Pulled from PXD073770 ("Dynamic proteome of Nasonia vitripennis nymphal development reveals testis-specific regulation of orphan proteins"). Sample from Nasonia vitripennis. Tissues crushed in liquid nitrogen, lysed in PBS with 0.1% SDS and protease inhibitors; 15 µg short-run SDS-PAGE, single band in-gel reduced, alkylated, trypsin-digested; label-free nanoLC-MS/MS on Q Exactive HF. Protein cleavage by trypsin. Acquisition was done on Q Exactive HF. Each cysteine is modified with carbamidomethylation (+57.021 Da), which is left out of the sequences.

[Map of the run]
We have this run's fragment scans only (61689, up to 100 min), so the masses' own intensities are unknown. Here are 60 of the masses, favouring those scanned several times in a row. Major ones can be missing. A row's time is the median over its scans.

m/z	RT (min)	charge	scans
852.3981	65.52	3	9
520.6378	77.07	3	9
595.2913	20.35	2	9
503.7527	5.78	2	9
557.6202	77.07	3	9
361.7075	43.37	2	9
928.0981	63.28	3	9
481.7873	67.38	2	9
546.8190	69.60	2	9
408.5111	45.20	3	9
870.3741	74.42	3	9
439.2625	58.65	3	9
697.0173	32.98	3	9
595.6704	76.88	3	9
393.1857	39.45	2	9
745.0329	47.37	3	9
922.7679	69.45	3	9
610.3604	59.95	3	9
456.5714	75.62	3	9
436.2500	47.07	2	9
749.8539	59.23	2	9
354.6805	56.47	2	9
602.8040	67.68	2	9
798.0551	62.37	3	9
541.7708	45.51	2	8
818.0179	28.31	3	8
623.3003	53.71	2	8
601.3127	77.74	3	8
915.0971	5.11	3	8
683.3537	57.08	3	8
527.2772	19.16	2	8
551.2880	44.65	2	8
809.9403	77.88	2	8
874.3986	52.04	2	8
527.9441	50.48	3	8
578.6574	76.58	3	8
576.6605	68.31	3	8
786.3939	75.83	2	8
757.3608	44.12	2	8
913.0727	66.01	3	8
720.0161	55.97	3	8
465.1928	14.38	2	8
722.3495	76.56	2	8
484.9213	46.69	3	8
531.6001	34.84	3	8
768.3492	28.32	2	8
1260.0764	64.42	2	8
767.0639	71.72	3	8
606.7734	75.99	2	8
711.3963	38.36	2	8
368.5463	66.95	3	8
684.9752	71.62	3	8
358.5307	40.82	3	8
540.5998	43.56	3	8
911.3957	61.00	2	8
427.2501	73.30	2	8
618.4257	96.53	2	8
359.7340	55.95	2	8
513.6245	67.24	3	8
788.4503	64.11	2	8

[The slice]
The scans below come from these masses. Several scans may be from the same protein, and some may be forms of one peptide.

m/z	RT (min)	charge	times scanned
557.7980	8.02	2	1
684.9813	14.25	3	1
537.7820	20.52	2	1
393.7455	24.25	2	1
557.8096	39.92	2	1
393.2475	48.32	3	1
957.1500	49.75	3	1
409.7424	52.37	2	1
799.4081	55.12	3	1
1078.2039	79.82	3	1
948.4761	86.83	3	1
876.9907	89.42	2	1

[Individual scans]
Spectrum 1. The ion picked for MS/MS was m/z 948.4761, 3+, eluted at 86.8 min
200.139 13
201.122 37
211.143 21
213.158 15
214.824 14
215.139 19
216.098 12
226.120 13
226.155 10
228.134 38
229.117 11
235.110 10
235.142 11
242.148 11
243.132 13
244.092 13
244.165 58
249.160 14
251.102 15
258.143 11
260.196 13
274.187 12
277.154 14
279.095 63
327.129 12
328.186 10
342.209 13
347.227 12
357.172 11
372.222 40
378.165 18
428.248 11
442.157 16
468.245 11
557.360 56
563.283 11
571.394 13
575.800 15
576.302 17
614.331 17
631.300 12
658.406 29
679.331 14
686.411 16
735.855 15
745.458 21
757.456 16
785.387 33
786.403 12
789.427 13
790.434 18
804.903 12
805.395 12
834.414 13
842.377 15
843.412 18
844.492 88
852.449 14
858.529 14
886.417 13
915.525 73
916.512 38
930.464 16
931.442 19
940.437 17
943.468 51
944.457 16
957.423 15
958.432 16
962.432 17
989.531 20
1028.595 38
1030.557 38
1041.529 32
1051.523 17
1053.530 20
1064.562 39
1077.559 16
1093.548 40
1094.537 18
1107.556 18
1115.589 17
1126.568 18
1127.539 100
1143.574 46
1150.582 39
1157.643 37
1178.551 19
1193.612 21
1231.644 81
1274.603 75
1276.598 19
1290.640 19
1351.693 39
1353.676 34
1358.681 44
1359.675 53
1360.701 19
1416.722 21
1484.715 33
Best candidate: WSLNLPSIDWNASQSNGDLSTPLSIK
Assignment confidence: 0.90
Assigned peaks: 260.20 y_2+ | 347.23 y_3+ | 557.36 y_5+ | 614.33 b_5+ | 658.41 y_6+ | 745.46 y_7+ | 858.53 y_8+ | 958.43 y_18-NH3++ | 1030.56 y_10+ | 1231.64 y_12+ | 1484.72 b_13+

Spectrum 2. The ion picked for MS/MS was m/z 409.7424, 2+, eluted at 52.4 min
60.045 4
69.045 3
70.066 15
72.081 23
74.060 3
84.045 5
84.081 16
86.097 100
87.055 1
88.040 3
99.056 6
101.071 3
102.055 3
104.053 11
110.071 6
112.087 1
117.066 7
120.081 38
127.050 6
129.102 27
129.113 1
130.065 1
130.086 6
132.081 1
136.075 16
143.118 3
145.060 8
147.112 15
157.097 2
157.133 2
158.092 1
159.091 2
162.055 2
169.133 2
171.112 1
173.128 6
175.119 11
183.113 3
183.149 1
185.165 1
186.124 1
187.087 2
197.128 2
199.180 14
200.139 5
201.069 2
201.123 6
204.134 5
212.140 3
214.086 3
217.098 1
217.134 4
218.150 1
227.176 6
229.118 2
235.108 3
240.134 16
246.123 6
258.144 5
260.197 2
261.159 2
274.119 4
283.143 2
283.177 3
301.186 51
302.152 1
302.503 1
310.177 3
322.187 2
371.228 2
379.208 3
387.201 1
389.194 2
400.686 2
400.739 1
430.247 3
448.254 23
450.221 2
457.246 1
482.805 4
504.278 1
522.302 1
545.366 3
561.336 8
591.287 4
Best candidate: GSLLFPGK
Assignment confidence: 0.99
Assigned peaks: 60.05 S immonium | 70.07 P immonium | 84.08 K-NH3 immonium | 86.10 L/I immonium | 117.07 a_2+ | 120.08 F immonium | 127.05 b_2-H2O+ | 129.10 y_1-H2O+ | 130.09 y_1-NH3+ | 145.06 b_2+ | 147.11 y_1+ | 173.13 internal-SL-CO | 183.11 internal-SL-H2O | 186.12 y_2-H2O+ | 199.18 internal-LL-CO | 201.12 internal-SL | 204.13 y_2+ | 227.18 internal-LL | 240.13 b_3-H2O+ | 258.14 b_3+ | 261.16 internal-LF | 283.18 y_3-H2O+ | 301.19 y_3+ | 302.15 internal-FPG | 371.23 b_4+ | 400.74 precursor-H2O++ | 430.25 y_4-H2O+ | 448.25 y_4+ | 561.34 y_5+

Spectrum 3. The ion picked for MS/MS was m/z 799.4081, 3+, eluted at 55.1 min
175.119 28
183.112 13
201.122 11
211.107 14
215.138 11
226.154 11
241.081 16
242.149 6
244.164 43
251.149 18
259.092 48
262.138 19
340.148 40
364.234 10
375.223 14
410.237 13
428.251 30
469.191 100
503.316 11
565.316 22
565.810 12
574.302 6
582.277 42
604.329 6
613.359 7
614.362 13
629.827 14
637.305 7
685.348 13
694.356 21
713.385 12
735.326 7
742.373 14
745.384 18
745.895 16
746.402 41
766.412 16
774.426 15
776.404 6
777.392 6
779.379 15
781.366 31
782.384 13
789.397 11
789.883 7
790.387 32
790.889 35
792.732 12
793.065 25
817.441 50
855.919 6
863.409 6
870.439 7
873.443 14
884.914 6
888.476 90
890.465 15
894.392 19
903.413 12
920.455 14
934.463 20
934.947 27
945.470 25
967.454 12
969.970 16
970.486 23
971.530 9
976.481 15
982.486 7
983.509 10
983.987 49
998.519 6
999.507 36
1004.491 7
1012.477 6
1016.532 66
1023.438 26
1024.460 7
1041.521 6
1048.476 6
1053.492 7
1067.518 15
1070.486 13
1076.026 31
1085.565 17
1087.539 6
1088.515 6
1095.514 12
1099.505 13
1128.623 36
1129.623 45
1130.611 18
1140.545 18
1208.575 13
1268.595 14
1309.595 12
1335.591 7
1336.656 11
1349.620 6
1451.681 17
Best candidate: NNTYPHAASLAQPSGLAVSQELK
Assignment confidence: 0.60
Assigned peaks: 604.33 y_5+ | 774.43 y_7+ | 1004.49 b_20++ | 1128.62 y_11+ | 1129.62 y_11+ isotope | 1140.55 b_11+ | 1268.60 b_12+

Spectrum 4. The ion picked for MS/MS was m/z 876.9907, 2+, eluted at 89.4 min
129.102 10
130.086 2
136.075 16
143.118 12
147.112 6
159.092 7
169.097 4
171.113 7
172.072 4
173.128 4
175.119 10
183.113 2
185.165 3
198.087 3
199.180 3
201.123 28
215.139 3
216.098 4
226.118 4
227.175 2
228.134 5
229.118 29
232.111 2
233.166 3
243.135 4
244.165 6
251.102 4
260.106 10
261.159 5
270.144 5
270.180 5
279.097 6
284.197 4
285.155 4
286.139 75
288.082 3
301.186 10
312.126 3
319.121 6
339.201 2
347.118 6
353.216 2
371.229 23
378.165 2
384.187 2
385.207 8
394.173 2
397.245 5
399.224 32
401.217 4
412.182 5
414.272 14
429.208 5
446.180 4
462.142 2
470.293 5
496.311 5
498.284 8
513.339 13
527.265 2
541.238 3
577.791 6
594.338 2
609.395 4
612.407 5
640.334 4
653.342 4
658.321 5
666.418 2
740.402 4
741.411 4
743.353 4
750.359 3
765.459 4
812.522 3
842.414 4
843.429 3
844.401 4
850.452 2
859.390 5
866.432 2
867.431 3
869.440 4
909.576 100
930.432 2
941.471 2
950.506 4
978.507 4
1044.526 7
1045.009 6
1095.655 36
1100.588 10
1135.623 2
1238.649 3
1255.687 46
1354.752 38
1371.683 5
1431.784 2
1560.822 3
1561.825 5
Best candidate: DIGIVCWPSLVVLGPK
Assignment confidence: 0.99
Assigned peaks: 129.10 y_1-H2O+ | 130.09 y_1-NH3+ | 143.12 internal-IG-CO | 147.11 y_1+ | 159.09 W immonium | 171.11 internal-IG | 201.12 a_2+ | 229.12 b_2+ | 232.11 internal-VC-CO | 244.17 y_2+ | 260.11 internal-VC | 270.18 internal-GIV | 284.20 internal-IGI | 286.14 b_3+ | 301.19 y_3+ | 319.12 internal-CW-CO | 347.12 internal-CW | 371.23 a_4+ | 397.25 y_4-NH3+ | 399.22 b_4+ | 414.27 y_4+ | 496.31 y_5-NH3+ | 513.34 y_5+ | 609.40 internal-PSLVVL | 612.41 y_6+ | 658.32 b_6+ | 812.52 y_8+ | 844.40 b_7+ | 909.58 y_9+ | 1095.66 y_10+ | 1238.65 y_11-NH3+ | 1255.69 y_11+ | 1354.75 y_12+

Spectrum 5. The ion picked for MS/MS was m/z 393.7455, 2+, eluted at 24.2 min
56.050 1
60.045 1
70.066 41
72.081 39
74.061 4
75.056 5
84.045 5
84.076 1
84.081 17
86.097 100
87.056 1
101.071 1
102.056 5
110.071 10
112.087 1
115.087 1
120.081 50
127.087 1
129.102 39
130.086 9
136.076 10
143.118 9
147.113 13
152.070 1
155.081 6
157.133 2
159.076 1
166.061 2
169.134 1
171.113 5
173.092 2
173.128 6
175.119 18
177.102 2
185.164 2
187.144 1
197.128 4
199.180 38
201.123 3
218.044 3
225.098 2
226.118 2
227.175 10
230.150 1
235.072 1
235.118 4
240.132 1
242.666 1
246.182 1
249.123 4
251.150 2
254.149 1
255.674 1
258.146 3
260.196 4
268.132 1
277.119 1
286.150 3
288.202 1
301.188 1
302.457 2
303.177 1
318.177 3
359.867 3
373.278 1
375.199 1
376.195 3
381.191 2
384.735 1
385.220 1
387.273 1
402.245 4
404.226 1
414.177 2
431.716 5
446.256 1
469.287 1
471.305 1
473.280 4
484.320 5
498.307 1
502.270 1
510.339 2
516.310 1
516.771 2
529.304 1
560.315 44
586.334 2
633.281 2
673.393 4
Best candidate: ILSAVQR
Assignment confidence: 0.99
Assigned peaks: 60.05 S immonium | 72.08 V immonium | 84.05 Q-NH3 immonium | 86.10 L/I immonium | 101.07 Q immonium | 112.09 R-NH3 immonium | 143.12 internal-AV-CO | 159.08 internal-SA | 171.11 internal-AV | 173.13 internal-LS-CO | 175.12 y_1+ | 199.18 a_2+ | 201.12 internal-LS | 227.18 b_2+ | 240.13 internal-SAV-H2O | 258.15 internal-SAV | 286.15 y_2-NH3+ | 303.18 y_2+ | 385.22 y_3-NH3+ | 402.25 y_3+ | 473.28 y_4+ | 560.32 y_5+ | 673.39 y_6+

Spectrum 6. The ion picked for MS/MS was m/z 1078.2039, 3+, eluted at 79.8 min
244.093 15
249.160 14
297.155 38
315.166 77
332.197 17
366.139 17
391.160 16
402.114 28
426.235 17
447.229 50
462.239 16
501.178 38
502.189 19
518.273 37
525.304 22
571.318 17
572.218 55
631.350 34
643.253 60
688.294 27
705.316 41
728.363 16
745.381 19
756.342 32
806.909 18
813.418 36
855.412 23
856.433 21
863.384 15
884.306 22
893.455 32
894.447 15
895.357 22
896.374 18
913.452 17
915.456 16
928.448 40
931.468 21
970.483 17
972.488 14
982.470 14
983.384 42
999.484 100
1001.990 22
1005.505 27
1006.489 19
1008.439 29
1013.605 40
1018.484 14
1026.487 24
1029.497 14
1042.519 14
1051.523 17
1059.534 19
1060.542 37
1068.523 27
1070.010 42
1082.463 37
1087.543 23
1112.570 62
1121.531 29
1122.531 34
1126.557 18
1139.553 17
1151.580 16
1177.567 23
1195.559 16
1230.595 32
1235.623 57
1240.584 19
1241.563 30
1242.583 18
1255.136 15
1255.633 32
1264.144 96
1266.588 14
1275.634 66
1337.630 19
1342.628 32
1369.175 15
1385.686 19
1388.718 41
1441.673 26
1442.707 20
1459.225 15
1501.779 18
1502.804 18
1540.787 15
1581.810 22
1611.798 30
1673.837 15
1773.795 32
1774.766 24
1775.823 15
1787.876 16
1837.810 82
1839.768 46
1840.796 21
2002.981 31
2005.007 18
Best candidate: NSIFNEPSGLAVSQNGDILYIADTNNHSIK with an M+1 precursor
Assignment confidence: 0.90
Assigned peaks: 297.16 b_3-H2O+ | 315.17 b_3+ | 391.16 internal-FNE | 426.24 internal-PSGLA | 462.24 b_4+ | 525.30 internal-PSGLAV | 688.29 b_6-NH3+ | 705.32 b_6+ | 813.42 y_7+ | 894.45 y_16++ | 928.45 y_8+ | 982.47 y_9-NH3+ | 999.48 y_9+ | 1001.99 y_18++ | 1042.52 y_19-H2O++ | 1051.52 y_19++ | 1112.57 y_10+ | 1255.14 y_24-H2O++ | 1255.63 y_24-NH3++ | 1264.14 y_24++ | 1275.63 y_11+ | 1385.69 y_26++ | 1388.72 y_12+ | 1459.23 y_27++ | 1501.78 y_13+ | 1673.84 y_15+ | 1787.88 y_16+ | 2002.98 y_18+

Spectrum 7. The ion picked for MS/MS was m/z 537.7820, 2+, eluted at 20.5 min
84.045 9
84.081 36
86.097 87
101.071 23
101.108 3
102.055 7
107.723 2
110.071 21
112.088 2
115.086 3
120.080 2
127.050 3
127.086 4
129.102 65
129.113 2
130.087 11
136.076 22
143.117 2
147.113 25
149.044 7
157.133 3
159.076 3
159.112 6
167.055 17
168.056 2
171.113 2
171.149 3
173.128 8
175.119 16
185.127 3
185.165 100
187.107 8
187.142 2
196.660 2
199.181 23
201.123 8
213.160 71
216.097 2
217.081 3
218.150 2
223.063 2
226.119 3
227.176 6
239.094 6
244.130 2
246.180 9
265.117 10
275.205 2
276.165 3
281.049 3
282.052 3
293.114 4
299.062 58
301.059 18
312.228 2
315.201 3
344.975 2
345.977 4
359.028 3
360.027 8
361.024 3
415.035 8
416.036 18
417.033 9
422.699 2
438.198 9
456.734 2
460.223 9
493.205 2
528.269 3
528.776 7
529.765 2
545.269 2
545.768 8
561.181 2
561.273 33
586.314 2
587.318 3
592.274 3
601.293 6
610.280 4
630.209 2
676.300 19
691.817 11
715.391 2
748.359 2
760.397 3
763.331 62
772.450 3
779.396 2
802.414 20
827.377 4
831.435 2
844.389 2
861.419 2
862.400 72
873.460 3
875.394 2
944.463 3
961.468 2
Best candidate: LVVSDTGNNR
Assignment confidence: 0.99
Assigned peaks: 86.10 L/I immonium | 112.09 R-NH3 immonium | 129.11 R immonium | 159.08 internal-TG | 159.11 internal-VS-CO | 175.12 y_1+ | 185.17 a_2+ | 187.11 internal-VS | 213.16 b_2+ | 217.08 internal-DT | 312.23 b_3+ | 422.70 y_8-H2O++ | 460.22 y_4+ | 528.78 precursor-H2O++ | 561.27 y_5+ | 676.30 y_6+ | 763.33 y_7+ | 844.39 y_8-H2O+ | 862.40 y_8+ | 961.47 y_9+

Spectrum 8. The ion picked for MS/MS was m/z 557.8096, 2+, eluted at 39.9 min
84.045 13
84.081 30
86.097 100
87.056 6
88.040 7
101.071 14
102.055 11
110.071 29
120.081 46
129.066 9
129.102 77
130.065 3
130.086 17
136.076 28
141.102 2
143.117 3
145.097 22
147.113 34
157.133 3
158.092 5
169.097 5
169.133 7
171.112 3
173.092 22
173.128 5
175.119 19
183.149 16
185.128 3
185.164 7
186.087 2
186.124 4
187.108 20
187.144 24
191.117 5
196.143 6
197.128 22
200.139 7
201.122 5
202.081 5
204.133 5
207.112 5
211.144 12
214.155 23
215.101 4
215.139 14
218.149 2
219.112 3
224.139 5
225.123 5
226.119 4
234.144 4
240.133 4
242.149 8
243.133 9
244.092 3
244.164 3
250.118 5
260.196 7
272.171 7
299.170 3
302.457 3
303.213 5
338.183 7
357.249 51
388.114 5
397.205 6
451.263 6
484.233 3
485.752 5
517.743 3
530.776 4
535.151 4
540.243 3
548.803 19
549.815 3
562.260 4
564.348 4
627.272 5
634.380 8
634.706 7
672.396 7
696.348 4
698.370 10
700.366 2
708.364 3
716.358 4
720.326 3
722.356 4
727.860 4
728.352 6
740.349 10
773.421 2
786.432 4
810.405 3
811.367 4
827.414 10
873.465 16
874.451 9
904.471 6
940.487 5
Best candidate: QISNDSIPLK
Assignment confidence: 0.99
Assigned peaks: 84.05 Q-NH3 immonium | 84.08 K-NH3 immonium | 86.10 L/I immonium | 87.06 N immonium | 88.04 D immonium | 101.07 a_1+ | 129.10 y_1-H2O+ | 130.09 y_1-NH3+ | 147.11 y_1+ | 214.16 a_2+ | 224.14 b_2-H2O+ | 225.12 b_2-NH3+ | 242.15 b_2+ | 260.20 y_2+ | 357.25 y_3+ | 540.24 b_5-H2O+ | 548.80 precursor-H2O++ | 627.27 b_6-H2O+ | 672.40 y_6+ | 740.35 b_7-H2O+ | 786.43 y_7+ | 873.47 y_8+

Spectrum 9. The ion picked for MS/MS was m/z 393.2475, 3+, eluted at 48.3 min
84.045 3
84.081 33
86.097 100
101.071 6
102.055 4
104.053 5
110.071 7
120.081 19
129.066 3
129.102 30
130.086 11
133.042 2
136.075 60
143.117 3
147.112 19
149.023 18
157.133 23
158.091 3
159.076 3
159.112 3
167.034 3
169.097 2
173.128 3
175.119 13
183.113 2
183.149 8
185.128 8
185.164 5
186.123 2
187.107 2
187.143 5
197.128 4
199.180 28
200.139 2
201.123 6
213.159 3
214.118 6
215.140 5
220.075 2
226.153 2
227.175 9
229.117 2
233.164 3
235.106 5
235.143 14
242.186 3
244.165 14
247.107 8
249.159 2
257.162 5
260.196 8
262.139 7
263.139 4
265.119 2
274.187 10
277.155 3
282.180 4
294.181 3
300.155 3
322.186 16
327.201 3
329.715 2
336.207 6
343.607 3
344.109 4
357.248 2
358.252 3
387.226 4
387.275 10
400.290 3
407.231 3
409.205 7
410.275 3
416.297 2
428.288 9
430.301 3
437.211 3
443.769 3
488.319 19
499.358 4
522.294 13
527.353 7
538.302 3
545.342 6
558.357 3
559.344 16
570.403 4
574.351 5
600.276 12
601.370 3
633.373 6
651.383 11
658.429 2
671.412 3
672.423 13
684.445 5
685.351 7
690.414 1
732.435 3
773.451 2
Best candidate: KLSVVYTIVR
Assignment confidence: 0.99
Assigned peaks: 84.08 K-NH3 immonium | 86.10 L/I immonium | 136.08 Y immonium | 158.09 y_1-NH3+ | 175.12 y_1+ | 242.19 b_2+ | 257.16 y_2-NH3+ | 274.19 y_2+ | 387.23 b_7-H2O++ | 387.28 y_3+ | 400.29 a_4+ | 410.28 b_4-H2O+ | 428.29 b_4+ | 443.77 b_8-H2O++ | 488.32 y_4+ | 499.36 a_5+ | 527.35 b_5+ | 633.37 y_5-H2O+ | 651.38 y_5+ | 690.41 b_6+ | 732.44 y_6-H2O+ | 773.45 b_7-H2O+

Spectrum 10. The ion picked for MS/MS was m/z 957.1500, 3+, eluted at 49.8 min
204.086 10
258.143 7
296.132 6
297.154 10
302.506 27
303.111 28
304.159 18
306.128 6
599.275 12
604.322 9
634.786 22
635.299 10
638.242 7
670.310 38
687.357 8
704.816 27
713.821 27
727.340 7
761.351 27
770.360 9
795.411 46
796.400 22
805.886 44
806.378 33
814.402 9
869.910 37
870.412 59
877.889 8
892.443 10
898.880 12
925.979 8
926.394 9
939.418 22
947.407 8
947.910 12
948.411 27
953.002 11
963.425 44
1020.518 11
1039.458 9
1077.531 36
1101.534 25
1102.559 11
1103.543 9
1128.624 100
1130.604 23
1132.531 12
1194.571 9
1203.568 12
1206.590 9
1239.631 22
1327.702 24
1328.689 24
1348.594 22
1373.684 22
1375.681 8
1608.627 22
Best candidate: EANRNNTYPHAASLAQ[Deamidated]PSGLAVSQELK with an M+2 precursor
Assignment confidence: 0.80
Could also be: EANRNNTYPHAASLAQPSGLAVSQELK with an M+3 precursor 0.10
The extra dalton could be deamidation or an isotope peak.
Assigned peaks (first sequence): 258.14 internal-SGL | 599.28 b_10++ | 604.32 y_5+ | 634.79 b_11++ | 670.31 b_12++ | 704.82 b_13-H2O++ | 713.82 b_13++ | 761.35 b_14-H2O++ | 770.36 b_14++ | 805.89 b_15++ | 870.41 b_16++ | 953.00 y_19++ | 963.43 b_8+ | 1128.62 y_11+ | 1328.69 y_13+

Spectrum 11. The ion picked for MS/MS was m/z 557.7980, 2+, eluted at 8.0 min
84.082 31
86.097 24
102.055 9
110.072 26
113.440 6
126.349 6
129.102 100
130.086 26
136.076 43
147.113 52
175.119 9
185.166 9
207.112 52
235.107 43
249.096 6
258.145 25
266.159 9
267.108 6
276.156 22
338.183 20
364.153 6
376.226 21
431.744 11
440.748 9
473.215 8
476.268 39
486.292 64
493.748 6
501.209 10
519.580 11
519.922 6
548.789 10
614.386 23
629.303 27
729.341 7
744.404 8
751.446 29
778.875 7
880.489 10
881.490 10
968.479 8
Best candidate: YAEHKPIEK
Assignment confidence: 0.99
Assigned peaks: 84.08 K-NH3 immonium | 86.10 L/I immonium | 102.06 E immonium | 110.07 H immonium | 129.10 y_1-H2O+ | 130.09 y_1-NH3+ | 136.08 Y immonium | 147.11 y_1+ | 207.11 a_2+ | 235.11 b_2+ | 249.10 internal-EH-H2O | 258.15 y_2-H2O+ | 266.16 internal-HK | 267.11 internal-EH | 276.16 y_2+ | 364.15 b_3+ | 376.23 y_6++ | 431.74 y_7-H2O++ | 440.75 y_7++ | 473.22 a_4+ | 476.27 y_8++ | 486.29 y_4+ | 501.21 b_4+ | 548.79 precursor-H2O++ | 614.39 y_5+ | 629.30 b_5+ | 751.45 y_6+ | 880.49 y_7+ | 881.49 y_7+ isotope | 968.48 b_8+

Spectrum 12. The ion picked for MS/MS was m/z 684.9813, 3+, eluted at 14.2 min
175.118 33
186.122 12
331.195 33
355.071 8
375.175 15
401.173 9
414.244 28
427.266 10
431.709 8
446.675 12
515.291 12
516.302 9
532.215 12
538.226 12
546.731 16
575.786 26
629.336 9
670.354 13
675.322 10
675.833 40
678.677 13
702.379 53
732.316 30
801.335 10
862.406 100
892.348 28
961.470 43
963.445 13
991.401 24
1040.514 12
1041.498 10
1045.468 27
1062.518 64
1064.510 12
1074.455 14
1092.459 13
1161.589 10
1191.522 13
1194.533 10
Best candidate: KTDSEGNCVTVCGEGKPSK
Assignment confidence: 0.90
Assigned peaks: 186.12 internal-GK | 331.20 y_3+ | 431.71 y_8++ | 446.68 b_8++ | 538.23 b_10-NH3++ | 546.73 b_10++ | 702.38 y_7+ | 732.32 b_7+ | 862.41 y_8+ | 892.35 b_8+ | 961.47 y_9+ | 991.40 b_9+ | 1062.52 y_10+ | 1074.46 b_10-H2O+ | 1092.46 b_10+ | 1161.59 y_11+ | 1191.52 b_11+

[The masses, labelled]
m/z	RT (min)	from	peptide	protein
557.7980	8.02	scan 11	YAEHKPIEK	Elongation factor G, mitochondrial (A0A7M7G4M5)
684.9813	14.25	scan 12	KTDSEGNCVTVCGEGKPSK	Thioredoxin domain-containing protein (A0A7M7LMU8)
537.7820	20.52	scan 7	LVVSDTGNNR	Thioredoxin domain-containing protein (A0A7M7LMU8)
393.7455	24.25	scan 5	ILSAVQR	Thioredoxin domain-containing protein (A0A7M7LMU8)
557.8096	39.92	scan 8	QISNDSIPLK	Thioredoxin domain-containing protein (A0A7M7LMU8)
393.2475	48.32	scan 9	KLSVVYTIVR	Thioredoxin domain-containing protein (A0A7M7LMU8)
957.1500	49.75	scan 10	EANRNNTYPHAASLAQ[Deamidated]PSGLAVSQELK with an M+2 precursor (uncertain)	Thioredoxin domain-containing protein (A0A7M7LMU8)
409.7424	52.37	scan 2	GSLLFPGK	Thioredoxin domain-containing protein (A0A7M7LMU8)
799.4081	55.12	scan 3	NNTYPHAASLAQPSGLAVSQELK (uncertain)	Thioredoxin domain-containing protein (A0A7M7LMU8), if the peptide is right
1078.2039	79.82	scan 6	NSIFNEPSGLAVSQNGDILYIADTNNHSIK with an M+1 precursor	Thioredoxin domain-containing protein (A0A7M7LMU8)
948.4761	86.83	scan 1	WSLNLPSIDWNASQSNGDLSTPLSIK	Thioredoxin domain-containing protein (A0A7M7LMU8)
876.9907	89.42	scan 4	DIGIVCWPSLVVLGPK	Thioredoxin domain-containing protein (A0A7M7LMU8)

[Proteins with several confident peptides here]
- Scans 1, 2, 4, 5, 6, 7, 8, 9, 10 and 12: 10 peptides of Thioredoxin domain-containing protein (A0A7M7LMU8). These scans cover residues 206-212, 230-245, 277-286, 297-304, 316-325, 474-500, 577-625, 689-714 and 742-751 of its 768 residues. Scan 3 may belong here too.